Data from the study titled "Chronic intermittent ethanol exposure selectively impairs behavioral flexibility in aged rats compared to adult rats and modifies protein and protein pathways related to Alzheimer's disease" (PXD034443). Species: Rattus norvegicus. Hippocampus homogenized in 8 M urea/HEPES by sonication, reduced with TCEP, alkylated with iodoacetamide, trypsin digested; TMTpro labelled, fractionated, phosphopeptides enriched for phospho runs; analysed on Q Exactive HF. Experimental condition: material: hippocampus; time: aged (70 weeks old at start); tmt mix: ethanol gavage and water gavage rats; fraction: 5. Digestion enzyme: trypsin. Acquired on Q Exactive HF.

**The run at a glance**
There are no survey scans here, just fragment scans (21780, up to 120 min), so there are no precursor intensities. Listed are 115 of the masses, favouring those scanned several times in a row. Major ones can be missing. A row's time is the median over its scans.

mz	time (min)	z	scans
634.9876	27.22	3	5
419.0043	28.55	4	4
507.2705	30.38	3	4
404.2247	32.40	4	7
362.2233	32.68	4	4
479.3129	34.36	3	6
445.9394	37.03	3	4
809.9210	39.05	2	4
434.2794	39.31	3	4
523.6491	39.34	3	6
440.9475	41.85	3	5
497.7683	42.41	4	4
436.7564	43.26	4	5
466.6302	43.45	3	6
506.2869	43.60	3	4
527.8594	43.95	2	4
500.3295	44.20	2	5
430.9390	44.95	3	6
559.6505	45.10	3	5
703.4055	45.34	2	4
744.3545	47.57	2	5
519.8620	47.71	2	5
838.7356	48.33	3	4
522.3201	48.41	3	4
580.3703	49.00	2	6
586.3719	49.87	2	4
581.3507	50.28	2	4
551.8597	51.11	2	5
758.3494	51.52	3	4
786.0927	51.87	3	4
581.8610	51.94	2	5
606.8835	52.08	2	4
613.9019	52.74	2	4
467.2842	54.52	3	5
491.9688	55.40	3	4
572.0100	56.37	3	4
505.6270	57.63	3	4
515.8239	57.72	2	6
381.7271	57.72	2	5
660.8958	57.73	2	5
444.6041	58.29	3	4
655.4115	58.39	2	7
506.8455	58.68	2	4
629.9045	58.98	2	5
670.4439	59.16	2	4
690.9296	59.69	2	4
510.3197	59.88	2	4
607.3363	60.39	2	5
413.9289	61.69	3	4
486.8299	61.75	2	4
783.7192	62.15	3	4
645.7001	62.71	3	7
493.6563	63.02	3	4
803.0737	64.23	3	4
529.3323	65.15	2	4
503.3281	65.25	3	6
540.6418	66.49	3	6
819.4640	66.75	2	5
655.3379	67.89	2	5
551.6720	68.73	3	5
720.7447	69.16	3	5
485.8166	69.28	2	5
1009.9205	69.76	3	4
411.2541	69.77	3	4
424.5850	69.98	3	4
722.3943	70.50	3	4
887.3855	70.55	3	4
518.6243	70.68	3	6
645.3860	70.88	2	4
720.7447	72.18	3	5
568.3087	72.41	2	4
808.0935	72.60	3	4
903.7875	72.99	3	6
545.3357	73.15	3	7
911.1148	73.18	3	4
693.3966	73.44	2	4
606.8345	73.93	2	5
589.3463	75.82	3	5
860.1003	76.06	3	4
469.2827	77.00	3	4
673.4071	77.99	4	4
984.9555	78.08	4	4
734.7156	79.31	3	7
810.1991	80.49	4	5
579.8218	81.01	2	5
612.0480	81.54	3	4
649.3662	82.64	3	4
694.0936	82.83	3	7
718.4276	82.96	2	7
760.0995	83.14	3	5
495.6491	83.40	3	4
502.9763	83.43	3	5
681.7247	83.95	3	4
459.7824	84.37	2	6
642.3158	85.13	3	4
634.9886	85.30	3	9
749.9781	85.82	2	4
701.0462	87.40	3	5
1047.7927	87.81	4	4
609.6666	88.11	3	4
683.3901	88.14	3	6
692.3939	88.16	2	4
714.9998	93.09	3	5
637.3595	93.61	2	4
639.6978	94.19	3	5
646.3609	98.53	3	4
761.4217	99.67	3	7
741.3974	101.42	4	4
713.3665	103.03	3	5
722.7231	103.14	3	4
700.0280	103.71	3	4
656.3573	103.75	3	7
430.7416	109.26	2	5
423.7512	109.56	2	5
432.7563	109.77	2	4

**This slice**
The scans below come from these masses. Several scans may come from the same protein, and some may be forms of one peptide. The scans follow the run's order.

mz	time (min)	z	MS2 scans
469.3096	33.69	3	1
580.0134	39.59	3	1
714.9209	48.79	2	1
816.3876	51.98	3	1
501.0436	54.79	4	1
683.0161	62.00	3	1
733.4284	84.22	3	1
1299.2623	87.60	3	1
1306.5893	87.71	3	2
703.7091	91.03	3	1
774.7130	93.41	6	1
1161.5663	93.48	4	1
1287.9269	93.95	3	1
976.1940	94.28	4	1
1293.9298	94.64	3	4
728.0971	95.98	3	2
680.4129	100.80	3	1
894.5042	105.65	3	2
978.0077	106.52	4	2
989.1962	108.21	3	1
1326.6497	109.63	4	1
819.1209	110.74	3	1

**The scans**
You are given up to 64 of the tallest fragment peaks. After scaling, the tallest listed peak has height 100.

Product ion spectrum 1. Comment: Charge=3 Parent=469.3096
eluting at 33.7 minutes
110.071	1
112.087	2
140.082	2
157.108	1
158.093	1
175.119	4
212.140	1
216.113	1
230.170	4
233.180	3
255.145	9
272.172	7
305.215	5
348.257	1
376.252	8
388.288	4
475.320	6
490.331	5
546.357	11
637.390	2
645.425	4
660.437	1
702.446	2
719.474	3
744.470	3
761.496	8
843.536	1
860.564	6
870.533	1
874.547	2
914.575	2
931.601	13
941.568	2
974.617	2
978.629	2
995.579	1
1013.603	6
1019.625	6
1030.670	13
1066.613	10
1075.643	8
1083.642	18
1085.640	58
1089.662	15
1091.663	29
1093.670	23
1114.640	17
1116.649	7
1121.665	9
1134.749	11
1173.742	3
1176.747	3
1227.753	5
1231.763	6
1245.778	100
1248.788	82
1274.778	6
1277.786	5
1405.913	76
Suggested sequence: [+304.2071]-AVAVGK[+304.2071]PR (99%)
Source protein: Serine/threonine-protein phosphatase PGAM5, mitochondrial (Pgam5, Q562B5)
Labelled peaks:
112.087  R-NH3 immonium
157.108  y1-H2O+
158.093  y1-NH3+
175.119  y1+
255.145  y2-NH3+
272.172  y2+
305.215  tag ion
348.257  a1+
376.252  b1+
475.320  b2+
546.357  b3+
645.425  b4+
702.446  b5+
744.470  y4-NH3+
761.496  y4+
843.536  y5-NH3+
860.564  y5+
914.575  y6-NH3+
931.601  y6+
1030.670  y7+
1134.749  b6+
1405.913  parent+

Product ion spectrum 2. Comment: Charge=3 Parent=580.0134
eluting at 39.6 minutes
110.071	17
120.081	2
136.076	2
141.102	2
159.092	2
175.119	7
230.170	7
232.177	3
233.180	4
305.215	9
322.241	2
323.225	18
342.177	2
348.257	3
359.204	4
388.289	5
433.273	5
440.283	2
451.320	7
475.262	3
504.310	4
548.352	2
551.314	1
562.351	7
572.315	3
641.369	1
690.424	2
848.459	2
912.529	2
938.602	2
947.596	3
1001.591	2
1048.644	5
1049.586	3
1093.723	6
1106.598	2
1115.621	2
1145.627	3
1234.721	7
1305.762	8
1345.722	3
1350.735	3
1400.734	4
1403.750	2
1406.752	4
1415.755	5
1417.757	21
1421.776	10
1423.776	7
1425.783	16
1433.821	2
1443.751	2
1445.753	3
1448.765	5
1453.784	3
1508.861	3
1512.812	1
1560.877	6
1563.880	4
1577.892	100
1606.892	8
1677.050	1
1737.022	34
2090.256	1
Suggested sequence: [+304.2071]-QAWTGVK[+304.2071]PSR (90%)
Source protein: MAP6 domain containing 1 (Map6d1, A0ABK0L8G5)
Labelled peaks:
159.092  W immonium
175.119  y1+
305.215  tag ion
342.177  y3-NH3+
359.204  y3+
433.273  b1+
504.310  b2+
690.424  b7++
848.459  b5+
947.596  y6+
1048.644  y7+
1234.721  y8+
1305.762  y9+

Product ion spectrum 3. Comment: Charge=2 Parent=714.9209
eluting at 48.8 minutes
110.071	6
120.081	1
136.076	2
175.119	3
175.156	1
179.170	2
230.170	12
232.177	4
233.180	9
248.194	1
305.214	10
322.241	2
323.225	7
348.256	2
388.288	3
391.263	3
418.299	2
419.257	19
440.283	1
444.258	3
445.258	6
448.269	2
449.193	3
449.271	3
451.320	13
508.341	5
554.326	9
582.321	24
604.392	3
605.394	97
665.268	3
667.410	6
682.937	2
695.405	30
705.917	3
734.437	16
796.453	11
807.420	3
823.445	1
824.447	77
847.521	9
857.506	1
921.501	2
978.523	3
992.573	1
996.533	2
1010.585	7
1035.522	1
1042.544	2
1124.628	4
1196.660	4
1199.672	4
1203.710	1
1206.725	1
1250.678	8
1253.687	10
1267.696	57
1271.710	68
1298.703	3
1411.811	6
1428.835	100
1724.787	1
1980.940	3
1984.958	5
Suggested sequence: [+304.2071]-NYLEPGK[+304.2071] (99%)
Source protein: Sarcoplasmic/endoplasmic reticulum calcium ATPase 2 (Atp2a2, P11507)
Labelled peaks:
136.076  Y immonium
305.214  tag ion
391.263  a1+
419.257  b1+
451.320  y1+
508.341  y2+
554.326  a2+
582.321  b2+
605.394  y3+
667.410  a3+
695.405  b3+
705.917  parent-H2O++
734.437  y4+
796.453  a4+
807.420  b4-NH3+
824.447  b4+
847.521  y5+
921.501  b5+
978.523  b6+
992.573  y6-H2O+
1010.585  y6+
1428.835  parent+

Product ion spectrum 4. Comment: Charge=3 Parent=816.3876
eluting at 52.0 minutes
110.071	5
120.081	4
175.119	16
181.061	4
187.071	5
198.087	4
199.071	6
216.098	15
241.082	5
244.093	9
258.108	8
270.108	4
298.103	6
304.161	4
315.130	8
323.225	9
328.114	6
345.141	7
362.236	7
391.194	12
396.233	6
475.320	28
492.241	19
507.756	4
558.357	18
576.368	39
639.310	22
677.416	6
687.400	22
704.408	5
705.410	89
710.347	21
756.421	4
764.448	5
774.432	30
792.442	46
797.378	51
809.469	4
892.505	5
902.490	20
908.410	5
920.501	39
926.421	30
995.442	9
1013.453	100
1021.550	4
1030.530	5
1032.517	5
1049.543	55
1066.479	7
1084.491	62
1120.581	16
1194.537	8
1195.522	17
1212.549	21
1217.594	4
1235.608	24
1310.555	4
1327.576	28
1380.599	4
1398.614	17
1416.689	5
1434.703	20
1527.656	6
Suggested sequence: [+304.2071]-GLTESQEADQASESAFTSER (99%)
Source protein: 18S rRNA (guanine-N(7))-methyltransferase (Bud23, B1H275)
Labelled peaks:
120.081  F immonium
175.119  y1+
187.071  int(AD)
198.087  int(SQ-H2O)
216.098  int(SQ)
244.093  int(DQ)
258.108  int(QE)
304.161  y2+
315.130  int(ADQ)
345.141  int(ESQ)
362.236  b1+
391.194  y3+
475.320  b2+
492.241  y4+
558.357  b3-H2O+
576.368  b3+
639.310  y5+
677.416  a4+
687.400  b4-H2O+
705.410  b4+
710.347  y6+
764.448  a5+
774.432  b5-H2O+
792.442  b5+
797.378  y7+
892.505  a6+
902.490  b6-H2O+
908.410  y8-H2O+
920.501  b6+
926.421  y8+
995.442  y9-H2O+
1013.453  y9+
1021.550  a7+
1032.517  b7-NH3+
1049.543  b7+
1066.479  y10-H2O+
1084.491  y10+
1120.581  b8+
1194.537  y11-H2O+
1195.522  y11-NH3+
1212.549  y11+
1217.594  b9-H2O+
1235.608  b9+
1310.555  y12-NH3+
1327.576  y12+
1380.599  y13-H2O+
1398.614  y13+
1416.689  b11-H2O+
1434.703  b11+
1527.656  y14+

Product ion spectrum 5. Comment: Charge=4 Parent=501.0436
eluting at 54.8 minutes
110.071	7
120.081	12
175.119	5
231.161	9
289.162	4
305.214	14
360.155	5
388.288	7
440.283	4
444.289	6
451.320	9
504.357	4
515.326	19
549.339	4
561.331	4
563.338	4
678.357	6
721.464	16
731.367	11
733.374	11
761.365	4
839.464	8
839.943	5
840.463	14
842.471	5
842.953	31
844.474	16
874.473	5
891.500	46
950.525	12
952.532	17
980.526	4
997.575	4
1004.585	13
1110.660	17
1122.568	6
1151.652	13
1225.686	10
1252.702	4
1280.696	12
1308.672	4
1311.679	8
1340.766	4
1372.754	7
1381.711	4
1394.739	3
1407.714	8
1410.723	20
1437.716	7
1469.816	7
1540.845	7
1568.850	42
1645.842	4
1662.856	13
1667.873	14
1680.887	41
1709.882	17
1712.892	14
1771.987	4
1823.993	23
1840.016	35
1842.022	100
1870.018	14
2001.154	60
Suggested sequence: [+304.2071]-RAPFDLFENRK[+304.2071] (99%)
Source protein: Heat shock protein HSP 90-alpha (Hsp90aa1, P82995)
Labelled peaks:
120.081  F immonium
231.161  b1++
305.214  tag ion
360.155  int(PFD)
451.320  y1+
504.357  a2+
515.326  b2-NH3+
721.464  y3+
874.473  b5-NH3+
891.500  b5+
997.575  y5+
1004.585  b6+
1110.660  y6+
1151.652  b7+
1225.686  y7+
1252.702  a8+
1280.696  b8+
1372.754  y8+
1394.739  b9+
1469.816  y9+
1540.845  y10+
2001.154  parent+

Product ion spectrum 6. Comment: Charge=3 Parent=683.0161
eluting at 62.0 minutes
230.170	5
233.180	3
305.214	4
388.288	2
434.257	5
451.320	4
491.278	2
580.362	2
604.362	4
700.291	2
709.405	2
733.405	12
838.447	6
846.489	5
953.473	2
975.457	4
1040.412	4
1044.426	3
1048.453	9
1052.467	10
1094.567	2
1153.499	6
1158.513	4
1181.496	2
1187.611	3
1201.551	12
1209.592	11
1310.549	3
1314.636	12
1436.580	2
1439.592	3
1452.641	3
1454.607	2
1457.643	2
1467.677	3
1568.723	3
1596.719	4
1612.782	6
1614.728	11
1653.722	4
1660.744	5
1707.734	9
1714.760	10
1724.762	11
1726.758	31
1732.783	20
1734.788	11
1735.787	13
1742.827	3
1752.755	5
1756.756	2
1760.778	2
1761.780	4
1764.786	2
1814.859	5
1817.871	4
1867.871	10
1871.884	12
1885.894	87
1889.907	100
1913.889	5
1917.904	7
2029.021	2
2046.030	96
Suggested sequence: unassigned

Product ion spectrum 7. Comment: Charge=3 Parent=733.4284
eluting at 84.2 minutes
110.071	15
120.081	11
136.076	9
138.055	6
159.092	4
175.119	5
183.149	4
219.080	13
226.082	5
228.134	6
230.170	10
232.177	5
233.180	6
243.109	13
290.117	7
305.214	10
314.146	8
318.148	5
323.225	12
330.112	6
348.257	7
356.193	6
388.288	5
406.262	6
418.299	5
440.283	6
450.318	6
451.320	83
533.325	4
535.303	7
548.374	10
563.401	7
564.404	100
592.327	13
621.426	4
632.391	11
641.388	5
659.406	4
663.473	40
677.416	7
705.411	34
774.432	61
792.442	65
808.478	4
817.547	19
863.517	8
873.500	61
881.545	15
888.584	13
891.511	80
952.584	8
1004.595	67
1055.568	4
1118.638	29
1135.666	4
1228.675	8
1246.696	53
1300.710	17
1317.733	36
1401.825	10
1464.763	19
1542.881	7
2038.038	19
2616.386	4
Suggested sequence: [+304.2071]-TEGLSVLNQAM[+15.9949]AVIK[+304.2071] (99%)
Source protein: Eukaryotic translation initiation factor 2 subunit 1 (Eif2s1, P68101)
Labelled peaks:
219.080  int(AM[+15.9949])
228.134  int(LN)
243.109  int(NQ)
290.117  int(AM[+15.9949]A)
305.214  tag ion
314.146  int(NQA)
318.148  int(M[+15.9949]AV)
356.193  int(LNQ)
406.262  b1+
451.320  y1+
535.303  b2+
564.404  y2+
592.327  b3+
663.473  y3+
677.416  a4+
705.411  b4+
774.432  b5-H2O+
792.442  b5+
817.547  y5-CH4SO+
863.517  a6+
873.500  b6-H2O+
881.545  y5+
888.584  y6-CH4SO+
891.511  b6+
952.584  y6+
1004.595  b7+
1118.638  b8+
1228.675  b9-H2O+
1246.696  b9+
1300.710  b10-NH3+
1317.733  b10+
1464.763  b11+

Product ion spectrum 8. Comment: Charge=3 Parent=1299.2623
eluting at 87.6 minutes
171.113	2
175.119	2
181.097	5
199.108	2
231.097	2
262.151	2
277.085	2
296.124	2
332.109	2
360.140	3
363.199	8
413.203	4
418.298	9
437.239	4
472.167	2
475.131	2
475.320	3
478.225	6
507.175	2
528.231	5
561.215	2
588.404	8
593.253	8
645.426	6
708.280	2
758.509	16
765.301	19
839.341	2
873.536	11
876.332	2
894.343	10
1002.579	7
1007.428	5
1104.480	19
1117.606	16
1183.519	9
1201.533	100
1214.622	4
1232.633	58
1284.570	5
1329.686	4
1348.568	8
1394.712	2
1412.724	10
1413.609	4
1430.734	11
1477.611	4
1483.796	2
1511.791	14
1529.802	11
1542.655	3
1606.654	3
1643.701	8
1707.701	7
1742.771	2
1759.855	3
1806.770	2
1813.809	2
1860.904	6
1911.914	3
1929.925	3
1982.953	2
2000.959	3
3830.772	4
Suggested sequence: [+304.2071]-LGLGIDEDDPTVDDTSAAVTEEM[+15.9949]PPLEGDDDTSR (99%)
Source protein: Heat shock protein HSP 90-alpha (Hsp90aa1, P82995)
Labelled peaks:
171.113  int(GL)
175.119  y1+
181.097  int(PT-H2O)
199.108  int(PT)
231.097  int(TE)
262.151  y2+
277.085  int(EM[+15.9949])
332.109  int(DDT)
360.140  int(TEE)
363.199  y3+
413.203  int(DPTV)
418.298  b1+
437.239  int(PPLE)
475.131  int(DEDD)
475.320  b2+
478.225  y4+
507.175  int(TEEM[+15.9949])
528.231  int(PTVDD)
588.404  b3+
593.253  y5+
645.426  b4+
708.280  y6+
758.509  b5+
765.301  y7+
873.536  b6+
876.332  y8-H2O+
894.343  y8+
1002.579  b7+
1007.428  y9+
1104.480  y10+
1117.606  b8+
1183.519  y11-H2O+
1201.533  y11+
1214.622  b9-H2O+
1232.633  b9+
1284.570  y12-CH4SO+
1329.686  b10+
1348.568  y12+
1412.724  b11-H2O+
1413.609  y13-CH4SO+
1430.734  b11+
1477.611  y13+
1511.791  b12-H2O+
1529.802  b12+
1542.655  y14-CH4SO+
1606.654  y14+
1643.701  y15-CH4SO+
1707.701  y15+
1742.771  y16-CH4SO+
1759.855  b14+
1806.770  y16+
1813.809  y17-CH4SO+
1860.904  b15+
1929.925  b16-H2O+
2000.959  b17-H2O+

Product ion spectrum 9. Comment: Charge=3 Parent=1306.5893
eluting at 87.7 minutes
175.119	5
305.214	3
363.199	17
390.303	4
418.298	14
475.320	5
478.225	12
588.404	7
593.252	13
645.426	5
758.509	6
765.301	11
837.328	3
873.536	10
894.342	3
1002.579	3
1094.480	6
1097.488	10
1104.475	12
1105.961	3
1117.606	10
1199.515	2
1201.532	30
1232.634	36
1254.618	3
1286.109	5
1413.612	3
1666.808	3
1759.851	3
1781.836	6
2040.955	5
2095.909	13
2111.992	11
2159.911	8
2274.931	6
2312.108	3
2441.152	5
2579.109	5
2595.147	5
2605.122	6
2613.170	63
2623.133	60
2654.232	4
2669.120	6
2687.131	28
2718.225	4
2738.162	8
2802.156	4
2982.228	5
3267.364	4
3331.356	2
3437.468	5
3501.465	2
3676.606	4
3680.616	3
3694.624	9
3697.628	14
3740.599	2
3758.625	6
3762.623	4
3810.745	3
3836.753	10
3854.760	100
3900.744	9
Compared with scan 8, this peptide measures about 21.98 Da heavier. Recurring here: that scan's y1+, y3+, y4+, y5+, y7+, y8+, y10+ and y11+. Moved by the same mass: that scan's b14+ to 1781.836.
Suggested sequence: [+304.2071]-LGLGIDEDDPTVDDTSAAVTEEM[+15.9949]PPLEGDDDTSR, carrying a sodium ion in place of a proton (+21.982 Da) at an undetermined site (90%)
Source protein: Heat shock protein HSP 90-alpha (Hsp90aa1, P82995)
Labelled peaks:
175.119  y1+
305.214  tag ion
363.199  y3+
390.303  a1+
418.298  b1+
475.320  b2+
478.225  y4+
588.404  b3+
593.252  y5+
645.426  b4+
758.509  b5+
765.301  y7+
873.536  b6+
894.342  y8+
1002.579  b7+
1104.475  y10+
1117.606  b8+
1201.532  y11+
1232.634  b9+
1413.612  y13-CH4SO+
1666.808  b13+
1781.836  b14+
2040.955  b17+
2111.992  b18+
2312.108  b20+
2441.152  b21+
2669.120  y25-NH3+

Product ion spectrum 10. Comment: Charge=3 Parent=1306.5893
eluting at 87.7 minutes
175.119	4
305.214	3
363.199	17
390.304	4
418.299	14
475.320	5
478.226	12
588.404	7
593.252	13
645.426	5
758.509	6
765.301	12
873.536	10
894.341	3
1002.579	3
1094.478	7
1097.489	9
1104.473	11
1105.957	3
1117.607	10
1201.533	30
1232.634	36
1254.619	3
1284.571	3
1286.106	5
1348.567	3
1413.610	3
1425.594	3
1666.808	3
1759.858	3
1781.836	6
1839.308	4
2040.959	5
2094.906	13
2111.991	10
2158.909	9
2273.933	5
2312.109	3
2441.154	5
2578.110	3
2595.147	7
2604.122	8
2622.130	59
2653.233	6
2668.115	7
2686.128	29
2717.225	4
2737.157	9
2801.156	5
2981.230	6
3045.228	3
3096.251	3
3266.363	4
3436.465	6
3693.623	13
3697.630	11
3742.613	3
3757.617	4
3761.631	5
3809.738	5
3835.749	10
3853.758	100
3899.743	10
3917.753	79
The same precursor as scan 9 and at about the same time. A modification may sit on another residue here, which would move the fragments between the two sites. Recurring here: that scan's y1+, y3+, y4+, y5+, y7+, y8+, y10+ and y11+.
Suggested sequence: [+304.2071]-LGLGIDEDDPTVDDTSAAVTEEM[+15.9949]PPLEGDDDTSR with a sodium ion in place of a proton (+21.982 Da) (unlocalised) (90%)
Source protein: Heat shock protein HSP 90-alpha (Hsp90aa1, P82995)
Labelled peaks:
175.119  y1+
305.214  tag ion
363.199  y3+
390.304  a1+
418.299  b1+
475.320  b2+
478.226  y4+
588.404  b3+
593.252  y5+
645.426  b4+
758.509  b5+
765.301  y7+
873.536  b6+
894.341  y8+
1002.579  b7+
1104.473  y10+
1117.607  b8+
1201.533  y11+
1232.634  b9+
1284.571  y12-CH4SO+
1348.567  y12+
1413.610  y13-CH4SO+
1781.836  b14+
2040.959  b17+
2111.991  b18+
2273.933  y21+
2312.109  b20+
2441.154  b21+
2622.130  y25-CH4SO+
2653.233  b23-CH4SO+
2668.115  y25-H2O+
2686.128  y25+
2717.225  b23+
2737.157  y26-CH4SO+
2801.156  y26+
2981.230  y28-CH4SO+
3045.228  y28+
3096.251  y29-CH4SO+
3266.363  y31-CH4SO+
3436.465  y33-CH4SO+
3917.753  parent+

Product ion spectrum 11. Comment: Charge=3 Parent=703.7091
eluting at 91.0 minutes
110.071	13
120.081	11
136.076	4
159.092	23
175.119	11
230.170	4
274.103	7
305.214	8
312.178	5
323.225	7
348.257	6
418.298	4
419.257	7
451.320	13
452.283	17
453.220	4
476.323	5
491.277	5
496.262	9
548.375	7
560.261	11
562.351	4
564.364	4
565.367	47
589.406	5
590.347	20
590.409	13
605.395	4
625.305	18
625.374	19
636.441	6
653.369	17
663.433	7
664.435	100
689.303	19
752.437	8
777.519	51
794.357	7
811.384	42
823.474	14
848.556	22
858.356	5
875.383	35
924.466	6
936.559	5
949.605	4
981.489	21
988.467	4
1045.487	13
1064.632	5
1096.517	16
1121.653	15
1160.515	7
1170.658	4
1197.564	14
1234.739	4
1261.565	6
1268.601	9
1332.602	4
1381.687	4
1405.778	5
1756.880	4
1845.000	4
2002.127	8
Suggested sequence: [+304.2071]-FLVLATDGLWETM[+15.9949]HR (99%)
Source protein: [Pyruvate dehydrogenase [acetyl-transferring]]-phosphatase 1, mitochondrial (Pdp1, O88483)
Labelled peaks:
110.071  H immonium
120.081  F immonium
159.092  W immonium
175.119  y1+
274.103  int(TDG)
305.214  tag ion
312.178  y2+
452.283  b1+
496.262  y4-CH4SO+
560.261  y4+
565.367  b2+
625.305  y5-CH4SO+
636.441  a3+
664.435  b3+
689.303  y5+
777.519  b4+
811.384  y6-CH4SO+
848.556  b5+
858.356  y6-NH3+
875.383  y6+
924.466  y7-CH4SO+
949.605  b6+
981.489  y8-CH4SO+
988.467  y7+
1045.487  y8+
1064.632  b7+
1096.517  y9-CH4SO+
1121.653  b8+
1160.515  y9+
1197.564  y10-CH4SO+
1234.739  b9+
1261.565  y10+
1268.601  y11-CH4SO+
1332.602  y11+
1381.687  y12-CH4SO+

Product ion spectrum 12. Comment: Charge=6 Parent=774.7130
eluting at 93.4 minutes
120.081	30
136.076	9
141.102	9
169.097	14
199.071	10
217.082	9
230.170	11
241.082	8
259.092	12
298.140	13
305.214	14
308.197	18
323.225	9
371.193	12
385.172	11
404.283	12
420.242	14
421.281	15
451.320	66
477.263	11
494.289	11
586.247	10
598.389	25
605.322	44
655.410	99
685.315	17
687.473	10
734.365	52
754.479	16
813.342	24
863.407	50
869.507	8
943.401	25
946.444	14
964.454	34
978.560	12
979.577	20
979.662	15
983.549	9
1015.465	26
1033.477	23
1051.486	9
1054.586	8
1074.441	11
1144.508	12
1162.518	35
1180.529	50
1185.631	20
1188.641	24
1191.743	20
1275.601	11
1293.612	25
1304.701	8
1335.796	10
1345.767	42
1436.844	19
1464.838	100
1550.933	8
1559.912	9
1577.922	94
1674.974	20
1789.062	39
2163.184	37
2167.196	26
Suggested sequence: [+304.2071]-DGQEETSEIIEQIPASESNVEEMVQPAESQANDVGFK[+304.2071] (90%)
Source protein: A-kinase anchor protein 12 (Akap12, Q5QD51)
Labelled peaks:
120.081  F immonium
141.102  int(PA-CO)
169.097  int(PA)
199.071  int(SE-H2O)
217.082  int(SE)
241.082  int(EE-H2O)
259.092  int(EE)
298.140  int(PAE)
305.214  tag ion
371.193  int(IEQ)
385.172  int(PASE)
420.242  b1+
451.320  y1+
477.263  b2+
586.247  int(PASESN)
598.389  y2+
605.322  b3+
655.410  y3+
734.365  b4+
754.479  y4+
863.407  b5+
869.507  y5+
946.444  b6-H2O+
964.454  b6+
983.549  y6+
1033.477  b7-H2O+
1051.486  b7+
1054.586  y7+
1162.518  b8-H2O+
1180.529  b8+
1275.601  b9-H2O+
1293.612  b9+

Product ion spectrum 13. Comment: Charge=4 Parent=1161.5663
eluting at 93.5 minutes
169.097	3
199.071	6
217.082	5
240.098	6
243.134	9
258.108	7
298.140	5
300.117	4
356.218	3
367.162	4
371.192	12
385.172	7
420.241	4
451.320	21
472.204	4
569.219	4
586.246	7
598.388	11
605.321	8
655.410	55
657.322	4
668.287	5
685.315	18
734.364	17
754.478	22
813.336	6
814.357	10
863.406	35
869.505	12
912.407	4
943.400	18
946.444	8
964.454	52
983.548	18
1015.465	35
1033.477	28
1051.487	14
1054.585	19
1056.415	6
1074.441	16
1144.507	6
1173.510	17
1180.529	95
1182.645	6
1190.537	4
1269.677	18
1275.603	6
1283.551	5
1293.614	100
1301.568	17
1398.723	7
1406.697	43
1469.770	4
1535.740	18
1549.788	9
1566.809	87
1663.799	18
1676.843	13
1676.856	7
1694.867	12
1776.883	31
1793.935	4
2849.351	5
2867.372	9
The same neutral mass as scan 12, at another charge and at about the same time. The peaks in common include that scan's b9+, y1+, y2+, y3+, y4+, y5+, y6+ and y7+.
Suggested sequence: [+304.2071]-DGQEETSEIIEQIPASESNVEEMVQPAESQANDVGFK[+304.2071] (99%)
Source protein: A-kinase anchor protein 12 (Akap12, Q5QD51)
Labelled peaks:
169.097  int(PA)
199.071  int(SE-H2O)
217.082  int(SE)
240.098  int(QE-H2O)
243.134  int(EI)
258.108  int(QE)
298.140  int(PAE)
356.218  int(EII)
371.192  int(IEQ)
385.172  int(PASE)
420.241  b1+
451.320  y1+
472.204  int(NVEE)
586.246  int(PASESN)
598.388  y2+
605.321  b3+
655.410  y3+
734.364  b4+
754.478  y4+
863.406  b5+
869.505  y5+
946.444  b6-H2O+
964.454  b6+
983.548  y6+
1033.477  b7-H2O+
1051.487  b7+
1054.585  y7+
1180.529  b8+
1182.645  y8+
1269.677  y9+
1275.603  b9-H2O+
1293.614  b9+
1398.723  y10+
1406.697  b10+
1535.740  b11+
1549.788  y12-NH3+
1566.809  y12+
1663.799  b12+
1676.856  y13-H2O+
1694.867  y13+
1776.883  b13+
1793.935  y14+
2849.351  y24-H2O+
2867.372  y24+

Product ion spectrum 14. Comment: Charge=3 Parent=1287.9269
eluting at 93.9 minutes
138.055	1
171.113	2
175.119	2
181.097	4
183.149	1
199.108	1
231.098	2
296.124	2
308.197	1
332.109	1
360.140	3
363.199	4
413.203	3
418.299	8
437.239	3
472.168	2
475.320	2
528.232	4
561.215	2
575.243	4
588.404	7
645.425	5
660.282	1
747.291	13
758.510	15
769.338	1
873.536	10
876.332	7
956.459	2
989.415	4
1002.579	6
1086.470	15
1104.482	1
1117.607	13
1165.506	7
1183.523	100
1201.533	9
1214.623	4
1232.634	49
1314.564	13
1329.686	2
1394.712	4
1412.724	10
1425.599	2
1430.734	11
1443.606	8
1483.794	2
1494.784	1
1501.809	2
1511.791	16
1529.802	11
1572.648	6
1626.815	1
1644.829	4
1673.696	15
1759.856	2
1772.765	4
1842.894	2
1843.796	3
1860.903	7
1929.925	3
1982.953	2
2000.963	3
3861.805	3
Suggested sequence: no reliable match

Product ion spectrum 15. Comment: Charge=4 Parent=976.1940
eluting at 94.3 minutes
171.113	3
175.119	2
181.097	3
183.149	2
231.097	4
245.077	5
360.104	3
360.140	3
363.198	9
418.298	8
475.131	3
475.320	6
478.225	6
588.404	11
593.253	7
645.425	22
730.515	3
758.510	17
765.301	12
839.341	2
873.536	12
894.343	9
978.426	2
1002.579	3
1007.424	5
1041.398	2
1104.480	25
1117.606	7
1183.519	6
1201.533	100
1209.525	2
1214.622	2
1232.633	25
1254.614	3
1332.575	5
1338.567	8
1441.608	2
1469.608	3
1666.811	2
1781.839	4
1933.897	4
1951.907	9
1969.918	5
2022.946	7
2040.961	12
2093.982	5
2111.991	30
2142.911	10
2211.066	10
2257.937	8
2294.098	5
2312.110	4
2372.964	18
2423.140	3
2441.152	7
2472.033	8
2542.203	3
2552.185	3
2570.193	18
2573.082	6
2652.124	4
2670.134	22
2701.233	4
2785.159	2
Relative to scan 9, the neutral mass is about 16.00 Da lighter. Recurring here: scan 9's y1+, y3+, y4+, y5+, y7+, y8+, y10+ and y11+.
Suggested sequence: [+304.2071]-LGLGIDEDDPTVDDTSAAVTEEMPPLEGDDDTSR, carrying a sodium ion in place of a proton (+21.982 Da) at an undetermined site (90%)
Source protein: Heat shock protein HSP 90-alpha (Hsp90aa1, P82995)
Labelled peaks:
171.113  int(GL)
175.119  y1+
231.097  int(TE)
245.077  int(DE)
360.104  int(DED)
360.140  int(TEE)
363.198  y3+
418.298  b1+
475.131  int(DEDD)
475.320  b2+
478.225  y4+
588.404  b3+
593.253  y5+
645.425  b4+
730.515  a5+
758.510  b5+
765.301  y7+
873.536  b6+
894.343  y8+
1002.579  b7+
1007.424  y9+
1104.480  y10+
1117.606  b8+
1183.519  y11-H2O+
1201.533  y11+
1214.622  b9-H2O+
1232.633  b9+
1332.575  y12+
1781.839  b14+
1951.907  b16-H2O+
1969.918  b16+
2022.946  b17-H2O+
2040.961  b17+
2093.982  b18-H2O+
2111.991  b18+
2211.066  b19+
2257.937  y21+
2294.098  b20-H2O+
2312.110  b20+
2372.964  y22+
2423.140  b21-H2O+
2441.152  b21+
2472.033  y23+
2542.203  a22+
2552.185  b22-H2O+
2570.193  b22+
2573.082  y24+
2652.124  y25-H2O+
2670.134  y25+
2701.233  b23+
2785.159  y26+

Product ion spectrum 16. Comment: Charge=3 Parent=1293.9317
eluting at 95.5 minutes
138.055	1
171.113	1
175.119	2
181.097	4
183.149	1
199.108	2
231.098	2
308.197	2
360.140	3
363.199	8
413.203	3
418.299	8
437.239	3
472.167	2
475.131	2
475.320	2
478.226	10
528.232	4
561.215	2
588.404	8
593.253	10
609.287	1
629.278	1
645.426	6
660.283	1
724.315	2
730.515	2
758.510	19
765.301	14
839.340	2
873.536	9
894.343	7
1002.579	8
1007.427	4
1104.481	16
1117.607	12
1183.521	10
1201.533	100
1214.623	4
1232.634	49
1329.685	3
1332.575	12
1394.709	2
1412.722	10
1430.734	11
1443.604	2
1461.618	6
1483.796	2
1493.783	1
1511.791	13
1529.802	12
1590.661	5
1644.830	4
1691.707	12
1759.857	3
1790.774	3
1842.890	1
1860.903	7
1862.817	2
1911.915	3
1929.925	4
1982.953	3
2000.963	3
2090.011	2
Compared with scan 8, this peptide measures about 15.99 Da lighter. Shared peaks include scan 8's y3+, y4+, y5+, y7+, y8+, y9+, y10+ and y11+. Shifted by that mass: scan 8's y12+ to 1332.575, y13+ to 1461.618, y14+ to 1590.661, y15+ to 1691.707, y16+ to 1790.774.
Suggested sequence: [+304.2071]-LGLGIDEDDPTVDDTSAAVTEEMPPLEGDDDTSR (99%)
Source protein: Heat shock protein HSP 90-alpha (Hsp90aa1, P82995)
Labelled peaks:
171.113  int(GL)
175.119  y1+
181.097  int(PT-H2O)
199.108  int(PT)
231.098  int(TE)
308.197  int(PPL)
360.140  int(TEE)
363.199  y3+
413.203  int(DPTV)
418.299  b1+
437.239  int(PPLE)
475.131  int(DEDD)
475.320  b2+
478.226  y4+
528.232  int(PTVDD)
588.404  b3+
593.253  y5+
609.287  int(PPLEGD)
629.278  int(PTVDDT)
645.426  b4+
730.515  a5+
758.510  b5+
765.301  y7+
873.536  b6+
894.343  y8+
1002.579  b7+
1007.427  y9+
1104.481  y10+
1117.607  b8+
1183.521  y11-H2O+
1201.533  y11+
1214.623  b9-H2O+
1232.634  b9+
1329.685  b10+
1332.575  y12+
1412.722  b11-H2O+
1430.734  b11+
1443.604  y13-H2O+
1461.618  y13+
1511.791  b12-H2O+
1529.802  b12+
1590.661  y14+
1644.830  b13+
1691.707  y15+
1759.857  b14+
1790.774  y16+
1842.890  b15-H2O+
1860.903  b15+
1929.925  b16-H2O+
2000.963  b17-H2O+
2090.011  b18+

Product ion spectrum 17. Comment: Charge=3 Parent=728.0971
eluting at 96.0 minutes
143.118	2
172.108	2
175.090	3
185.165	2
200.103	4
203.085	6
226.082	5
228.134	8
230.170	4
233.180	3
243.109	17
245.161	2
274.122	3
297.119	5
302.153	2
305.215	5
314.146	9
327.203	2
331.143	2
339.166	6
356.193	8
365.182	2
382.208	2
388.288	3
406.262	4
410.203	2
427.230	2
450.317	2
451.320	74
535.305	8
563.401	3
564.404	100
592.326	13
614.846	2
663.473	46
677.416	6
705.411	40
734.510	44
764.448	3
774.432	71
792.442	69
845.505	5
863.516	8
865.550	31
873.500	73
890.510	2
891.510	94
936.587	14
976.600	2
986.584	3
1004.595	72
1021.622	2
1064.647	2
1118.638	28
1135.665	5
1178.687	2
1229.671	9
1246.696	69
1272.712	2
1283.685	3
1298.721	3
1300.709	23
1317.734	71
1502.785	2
Compared with scan 7, the neutral mass is about 15.99 Da lighter. The peaks in common include scan 7's b6+, b7+, b8+, b9+, b10+, y1+, y2+ and y3+. Shifted by that mass: that scan's y5+ to 865.550, y6+ to 936.587.
Suggested sequence: [+304.2071]-TEGLSVLNQAMAVIK[+304.2071] (99%)
Source protein: Eukaryotic translation initiation factor 2 subunit 1 (Eif2s1, P68101)
Labelled peaks:
172.108  int(QA-CO)
175.090  int(AM-CO)
200.103  int(QA)
203.085  int(AM)
228.134  int(LN)
243.109  int(NQ)
274.122  int(AMA)
302.153  int(MAV)
305.215  tag ion
314.146  int(NQA)
327.203  int(VLN)
331.143  int(QAM)
356.193  int(LNQ)
406.262  b1+
427.230  int(LNQA)
451.320  y1+
535.305  b2+
564.404  y2+
592.326  b3+
663.473  y3+
677.416  a4+
705.411  b4+
734.510  y4+
764.448  a5+
774.432  b5-H2O+
792.442  b5+
863.516  a6+
865.550  y5+
873.500  b6-H2O+
891.510  b6+
936.587  y6+
976.600  a7+
986.584  b7-H2O+
1004.595  b7+
1064.647  y7+
1118.638  b8+
1178.687  y8+
1229.671  b9-NH3+
1246.696  b9+
1300.709  b10-NH3+
1317.734  b10+
1502.785  b12-NH3+

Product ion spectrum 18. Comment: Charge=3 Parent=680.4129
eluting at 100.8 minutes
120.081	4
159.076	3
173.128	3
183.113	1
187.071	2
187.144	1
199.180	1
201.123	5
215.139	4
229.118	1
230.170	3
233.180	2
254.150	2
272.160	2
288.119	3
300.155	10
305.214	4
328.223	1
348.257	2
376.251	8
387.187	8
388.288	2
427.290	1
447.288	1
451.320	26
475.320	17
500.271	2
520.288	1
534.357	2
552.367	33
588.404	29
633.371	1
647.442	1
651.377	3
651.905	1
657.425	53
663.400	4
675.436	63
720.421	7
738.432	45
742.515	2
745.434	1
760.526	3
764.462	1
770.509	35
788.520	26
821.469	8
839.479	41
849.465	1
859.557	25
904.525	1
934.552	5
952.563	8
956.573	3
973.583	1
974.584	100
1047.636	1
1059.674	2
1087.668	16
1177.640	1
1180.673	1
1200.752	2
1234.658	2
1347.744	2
Suggested sequence: [+304.2071]-AVLSIADLLTGETK[+304.2071] (99%)
Source protein: Dedicator of cytokinesis protein 4 (Dock4, A0A8I5ZNR8)
Labelled peaks:
159.076  int(TG)
173.128  int(LS-CO)
183.113  int(LS-H2O)
187.071  int(AD)
187.144  int(LT-CO)
201.123  int(LS)
215.139  int(LT)
229.118  int(DL)
254.150  int(SIA-H2O)
272.160  int(SIA)
288.119  int(TGE)
300.155  int(IAD)
305.214  tag ion
328.223  int(LLT)
348.257  a1+
376.251  b1+
387.187  int(SIAD)
451.320  y1+
475.320  b2+
534.357  y2-H2O+
552.367  y2+
588.404  b3+
647.442  a4+
657.425  b4-H2O+
663.400  y3-H2O+
675.436  b4+
720.421  y4-H2O+
738.432  y4+
760.526  a5+
770.509  b5-H2O+
788.520  b5+
821.469  y5-H2O+
839.479  y5+
859.557  b6+
934.552  y6-H2O+
952.563  y6+
956.573  b7-H2O+
974.584  b7+
1047.636  y7-H2O+
1059.674  a8+
1087.668  b8+
1180.673  y8+
1200.752  b9+

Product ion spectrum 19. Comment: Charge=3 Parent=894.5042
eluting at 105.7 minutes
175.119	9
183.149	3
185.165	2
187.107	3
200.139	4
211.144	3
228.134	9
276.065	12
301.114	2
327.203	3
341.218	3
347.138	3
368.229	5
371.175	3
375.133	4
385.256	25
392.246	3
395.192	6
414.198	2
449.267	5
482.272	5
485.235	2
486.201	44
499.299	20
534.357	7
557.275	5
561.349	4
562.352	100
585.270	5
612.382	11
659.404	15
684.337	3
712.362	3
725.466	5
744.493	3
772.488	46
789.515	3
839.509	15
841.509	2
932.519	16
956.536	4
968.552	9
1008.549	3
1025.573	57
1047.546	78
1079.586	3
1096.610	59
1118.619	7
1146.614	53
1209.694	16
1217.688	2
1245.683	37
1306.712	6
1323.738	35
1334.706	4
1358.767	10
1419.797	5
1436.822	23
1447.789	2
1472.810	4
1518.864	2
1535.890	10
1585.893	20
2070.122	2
Suggested sequence: [+304.2071]-SGLPLC[+57.0215]DVVINLAGENILNPLR (99%)
Source protein: Short chain dehydrogenase/reductase family 39U, member 1 (Sdr39u1, A0A8I6AMY4)
Labelled peaks:
175.119  y1+
183.149  int(LP-CO)
200.139  int(IN-CO)
211.144  int(LP)
228.134  int(IN)
276.065  int(C[+57.0215]D)
301.114  int(GEN)
327.203  int(VIN)
341.218  int(INL)
368.229  y3-NH3+
371.175  int(PLC[+57.0215])
375.133  int(C[+57.0215]DV)
385.256  y3+
392.246  b1+
414.198  int(GENI)
449.267  b2+
482.272  y4-NH3+
486.201  int(PLC[+57.0215]D)
499.299  y4+
534.357  a3+
562.352  b3+
585.270  int(PLC[+57.0215]DV)
612.382  y5+
659.404  b4+
684.337  int(PLC[+57.0215]DVV)
725.466  y6+
744.493  a5+
772.488  b5+
839.509  y7+
932.519  b6+
968.552  y8+
1008.549  y9-NH3+
1025.573  y9+
1047.546  b7+
1079.586  y10-NH3+
1096.610  y10+
1118.619  a8+
1146.614  b8+
1209.694  y11+
1217.688  a9+
1245.683  b9+
1306.712  y12-NH3+
1323.738  y12+
1358.767  b10+
1419.797  y13-NH3+
1436.822  y13+
1472.810  b11+
1518.864  y14-NH3+
1535.890  y14+
1585.893  b12+
2070.122  b17+

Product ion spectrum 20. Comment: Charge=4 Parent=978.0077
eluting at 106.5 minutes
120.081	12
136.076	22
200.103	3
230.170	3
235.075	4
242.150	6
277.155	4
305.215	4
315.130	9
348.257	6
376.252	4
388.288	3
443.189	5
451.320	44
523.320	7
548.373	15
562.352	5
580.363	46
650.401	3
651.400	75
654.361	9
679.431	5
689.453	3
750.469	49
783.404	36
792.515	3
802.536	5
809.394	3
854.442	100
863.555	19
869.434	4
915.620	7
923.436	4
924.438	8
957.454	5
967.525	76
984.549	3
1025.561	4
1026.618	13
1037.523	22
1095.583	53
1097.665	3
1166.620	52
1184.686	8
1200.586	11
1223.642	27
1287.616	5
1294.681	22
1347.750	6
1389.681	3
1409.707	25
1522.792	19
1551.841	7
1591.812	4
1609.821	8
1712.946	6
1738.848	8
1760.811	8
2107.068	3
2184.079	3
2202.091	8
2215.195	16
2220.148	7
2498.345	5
Suggested sequence: [+304.2071]-AFMEALQAGADISM[+15.9949]IGQFGVGFYSAYLVAEK[+304.2071] (99%)
Source protein: Heat shock protein HSP 90-alpha (Hsp90aa1, P82995) (or a close relative)
Labelled peaks:
120.081  F immonium
136.076  Y immonium
200.103  int(QA)
235.075  int(SM[+15.9949])
242.150  int(LQ)
277.155  int(YL)
305.215  tag ion
315.130  int(AGAD)
348.257  a1+
376.252  b1+
451.320  y1+
523.320  b2+
562.352  y2-H2O+
580.363  y2+
651.400  y3+
654.361  b3+
750.469  y4+
783.404  b4+
854.442  b5+
863.555  y5+
967.525  b6+
1026.618  y6+
1095.583  b7+
1166.620  b8+
1184.686  y8+
1223.642  b9+
1294.681  b10+
1347.750  y9+
1409.707  b11+
1522.792  b12+
1551.841  y11+
1591.812  b13-H2O+
1609.821  b13+
1738.848  b14-H2O+
2184.079  b18-H2O+
2202.091  b18+

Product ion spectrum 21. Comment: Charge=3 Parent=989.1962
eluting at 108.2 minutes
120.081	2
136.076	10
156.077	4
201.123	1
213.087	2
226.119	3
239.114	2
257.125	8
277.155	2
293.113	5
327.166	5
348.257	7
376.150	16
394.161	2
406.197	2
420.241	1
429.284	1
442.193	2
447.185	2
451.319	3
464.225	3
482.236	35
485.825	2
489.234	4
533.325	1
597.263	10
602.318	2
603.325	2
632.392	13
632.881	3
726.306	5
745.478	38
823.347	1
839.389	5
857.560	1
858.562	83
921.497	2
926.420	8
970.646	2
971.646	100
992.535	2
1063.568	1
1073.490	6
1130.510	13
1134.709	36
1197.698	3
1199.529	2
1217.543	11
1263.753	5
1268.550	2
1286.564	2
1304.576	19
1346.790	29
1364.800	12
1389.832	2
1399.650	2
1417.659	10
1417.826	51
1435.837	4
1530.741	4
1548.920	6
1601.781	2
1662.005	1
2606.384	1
Suggested sequence: [+304.2071]-DLVILLYETALLSSGFSLEDPQTH (99%)
Source protein: Heat shock protein HSP 90-alpha (Hsp90aa1, P82995)
Labelled peaks:
120.081  F immonium
136.076  Y immonium
156.077  y1+
201.123  int(LS)
213.087  int(DP)
226.119  int(PQ)
239.114  y2-H2O+
257.125  y2+
277.155  int(LY)
293.113  int(YE)
327.166  int(PQT)
376.150  int(YET-H2O)
394.161  int(YET)
406.197  int(LYE)
420.241  b1+
442.193  int(DPQT)
464.225  y4-H2O+
482.236  y4+
533.325  b2+
597.263  y5+
632.392  b3+
726.306  y6+
745.478  b4+
839.389  y7+
858.562  b5+
926.420  y8+
971.646  b6+
1073.490  y9+
1130.510  y10+
1134.709  b7+
1199.529  y11-H2O+
1217.543  y11+
1263.753  b8+
1286.564  y12-H2O+
1304.576  y12+
1346.790  b9-H2O+
1364.800  b9+
1399.650  y13-H2O+
1417.659  y13+
1417.826  b10-H2O+
1435.837  b10+
1530.741  y14+
1548.920  b11+
1601.781  y15+
1662.005  b12+

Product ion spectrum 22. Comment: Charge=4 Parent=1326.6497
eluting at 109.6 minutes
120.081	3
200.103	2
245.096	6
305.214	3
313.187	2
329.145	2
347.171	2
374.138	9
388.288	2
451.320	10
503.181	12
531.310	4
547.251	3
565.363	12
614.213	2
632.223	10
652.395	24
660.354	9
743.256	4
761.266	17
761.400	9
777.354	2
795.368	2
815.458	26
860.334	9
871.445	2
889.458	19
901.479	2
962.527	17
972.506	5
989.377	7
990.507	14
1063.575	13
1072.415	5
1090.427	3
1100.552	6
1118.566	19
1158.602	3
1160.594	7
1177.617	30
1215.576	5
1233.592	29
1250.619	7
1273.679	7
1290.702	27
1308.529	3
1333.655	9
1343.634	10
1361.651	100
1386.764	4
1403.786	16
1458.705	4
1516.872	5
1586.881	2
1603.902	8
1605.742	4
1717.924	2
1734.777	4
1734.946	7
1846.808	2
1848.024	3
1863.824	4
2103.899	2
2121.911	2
Suggested sequence: [+304.2071]-PEETQTQDQPM[+15.9949]EEEEVETFAFQAEIAQLMSLIINTFYSNK[+304.2071] (90%); or [+304.2071]-EPETQTQDQPM[+15.9949]EEEEVETFAFQAEIAQLMSLIINTFYSNK[+304.2071] (5%)
Source protein: Heat shock protein HSP 90-alpha (Hsp90aa1, P82995)
Labelled peaks under the best match:
120.081  F immonium
200.103  int(QA)
245.096  int(PM[+15.9949])
305.214  tag ion
313.187  int(IAQ)
329.145  int(QAE)
347.171  int(AFQ)
374.138  int(PM[+15.9949]E)
451.320  y1+
503.181  int(PM[+15.9949]EE)
531.310  b2+
565.363  y2+
632.223  int(PM[+15.9949]EEE)
652.395  y3+
660.354  b3+
761.266  int(PM[+15.9949]EEEE)
761.400  b4+
815.458  y4+
871.445  b5-H2O+
889.458  b5+
962.527  y5+
990.507  b6+
1063.575  y6+
1100.552  b7-H2O+
1118.566  b7+
1160.594  y7-NH3+
1177.617  y7+
1215.576  b8-H2O+
1233.592  b8+
1273.679  y8-NH3+
1290.702  y8+
1333.655  a9+
1343.634  b9-H2O+
1361.651  b9+
1386.764  y9-NH3+
1403.786  y9+
1458.705  b10+
1516.872  y10+
1586.881  y11-NH3+
1603.902  y11+
1605.742  b11+
1717.924  y12-NH3+
1734.777  b12+
1734.946  y12+
1846.808  b13-NH3+
1848.024  y13+
1863.824  b13+
2103.899  b15-H2O+
2121.911  b15+

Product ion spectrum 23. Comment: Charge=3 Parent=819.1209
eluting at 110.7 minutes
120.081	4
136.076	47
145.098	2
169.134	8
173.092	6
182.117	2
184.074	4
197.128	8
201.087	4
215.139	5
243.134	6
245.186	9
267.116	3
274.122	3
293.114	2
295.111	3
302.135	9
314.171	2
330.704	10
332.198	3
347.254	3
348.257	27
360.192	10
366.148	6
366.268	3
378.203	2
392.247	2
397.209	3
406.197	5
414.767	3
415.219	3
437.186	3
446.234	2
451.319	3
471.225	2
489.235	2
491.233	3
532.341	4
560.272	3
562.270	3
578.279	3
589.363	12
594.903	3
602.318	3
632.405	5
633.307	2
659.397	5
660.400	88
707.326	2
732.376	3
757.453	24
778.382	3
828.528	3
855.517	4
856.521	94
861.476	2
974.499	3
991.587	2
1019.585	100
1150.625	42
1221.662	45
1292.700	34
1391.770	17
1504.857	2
Suggested sequence: [+304.2071]-VGAGAPVYMAAVLEYLTAEIL (99%)
Source protein: Histone H2A type 2-A (H2ac18, P0CC09)
Labelled peaks:
136.076  Y immonium
145.098  int(TA-CO)
169.134  int(PV-CO)
173.092  int(TA)
197.128  int(PV)
201.087  int(AE)
215.139  int(LT)
243.134  int(LE)
245.186  y2+
267.116  int(YM-CO)
274.122  int(MAA)
293.114  int(EY)
295.111  int(YM)
302.135  int(TAE)
314.171  int(AEI)
360.192  int(PVY)
366.148  int(YMA)
378.203  int(YLT)
406.197  int(LEY)
415.219  int(LTAE)
437.186  int(YMAA)
491.233  int(PVYM)
532.341  b3+
562.270  int(PVYMA)
589.363  b4+
632.405  a5+
633.307  int(PVYMAA)
659.397  y6+
660.400  b5+
757.453  b6+
828.528  a7+
856.521  b7+
991.587  a8+
1019.585  b8+
1150.625  b9+
1221.662  b10+
1292.700  b11+
1391.770  b12+
1504.857  b13+

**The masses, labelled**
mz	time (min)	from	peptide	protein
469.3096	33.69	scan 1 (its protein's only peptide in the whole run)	[+304.2071]-AVAVGK[+304.2071]PR	Pgam5 (rests on one peptide)
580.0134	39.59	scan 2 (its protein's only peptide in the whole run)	[+304.2071]-QAWTGVK[+304.2071]PSR	Map6d1 (rests on one peptide)
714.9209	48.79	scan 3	[+304.2071]-NYLEPGK[+304.2071]	Atp2a2
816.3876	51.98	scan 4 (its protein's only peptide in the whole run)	[+304.2071]-GLTESQEADQASESAFTSER	Bud23 (rests on one peptide)
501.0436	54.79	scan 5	[+304.2071]-RAPFDLFENRK[+304.2071]	Hsp90aa1
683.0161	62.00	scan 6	unknown	-
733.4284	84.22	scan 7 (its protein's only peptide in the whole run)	[+304.2071]-TEGLSVLNQAM[+15.9949]AVIK[+304.2071]	Eif2s1 (rests on one peptide)
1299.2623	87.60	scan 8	[+304.2071]-LGLGIDEDDPTVDDTSAAVTEEM[+15.9949]PPLEGDDDTSR	Hsp90aa1
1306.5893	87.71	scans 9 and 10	[+304.2071]-LGLGIDEDDPTVDDTSAAVTEEM[+15.9949]PPLEGDDDTSR, carrying a sodium ion in place of a proton (+21.982 Da) at an undetermined site	Hsp90aa1
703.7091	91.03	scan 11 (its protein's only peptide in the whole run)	[+304.2071]-FLVLATDGLWETM[+15.9949]HR	Pdp1 (rests on one peptide)
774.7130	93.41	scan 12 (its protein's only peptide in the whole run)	[+304.2071]-DGQEETSEIIEQIPASESNVEEMVQPAESQANDVGFK[+304.2071]	Akap12 (rests on one peptide)
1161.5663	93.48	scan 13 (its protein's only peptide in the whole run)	[+304.2071]-DGQEETSEIIEQIPASESNVEEMVQPAESQANDVGFK[+304.2071]	Akap12 (rests on one peptide)
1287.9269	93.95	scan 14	unknown	-
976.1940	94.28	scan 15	[+304.2071]-LGLGIDEDDPTVDDTSAAVTEEMPPLEGDDDTSR with a sodium ion in place of a proton (+21.982 Da); the site is not settled	Hsp90aa1
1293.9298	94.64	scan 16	[+304.2071]-LGLGIDEDDPTVDDTSAAVTEEMPPLEGDDDTSR	Hsp90aa1
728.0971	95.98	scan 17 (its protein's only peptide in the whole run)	[+304.2071]-TEGLSVLNQAMAVIK[+304.2071]	Eif2s1 (rests on one peptide)
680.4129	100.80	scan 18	[+304.2071]-AVLSIADLLTGETK[+304.2071]	Dock4
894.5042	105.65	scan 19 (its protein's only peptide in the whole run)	[+304.2071]-SGLPLC[+57.0215]DVVINLAGENILNPLR	Sdr39u1 (rests on one peptide)
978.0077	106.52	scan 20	[+304.2071]-AFMEALQAGADISM[+15.9949]IGQFGVGFYSAYLVAEK[+304.2071]	Hsp90aa1 (or a close relative)
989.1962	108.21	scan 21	[+304.2071]-DLVILLYETALLSSGFSLEDPQTH	Hsp90aa1
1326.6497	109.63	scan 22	[+304.2071]-PEETQTQDQPM[+15.9949]EEEEVETFAFQAEIAQLMSLIINTFYSNK[+304.2071]	Hsp90aa1
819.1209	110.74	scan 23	[+304.2071]-VGAGAPVYMAAVLEYLTAEIL	H2ac18

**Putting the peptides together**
- Scans 5, 8, 9, 10, 15, 16, 20, 21 and 22: 5 peptides of Heat shock protein HSP 90-alpha (Hsp90aa1, P82995). These scans cover residues 2-41, 117-147, 347-357, 662-685 and 695-728 of its 733 residues. 1 of the peptides could also come from a close relative.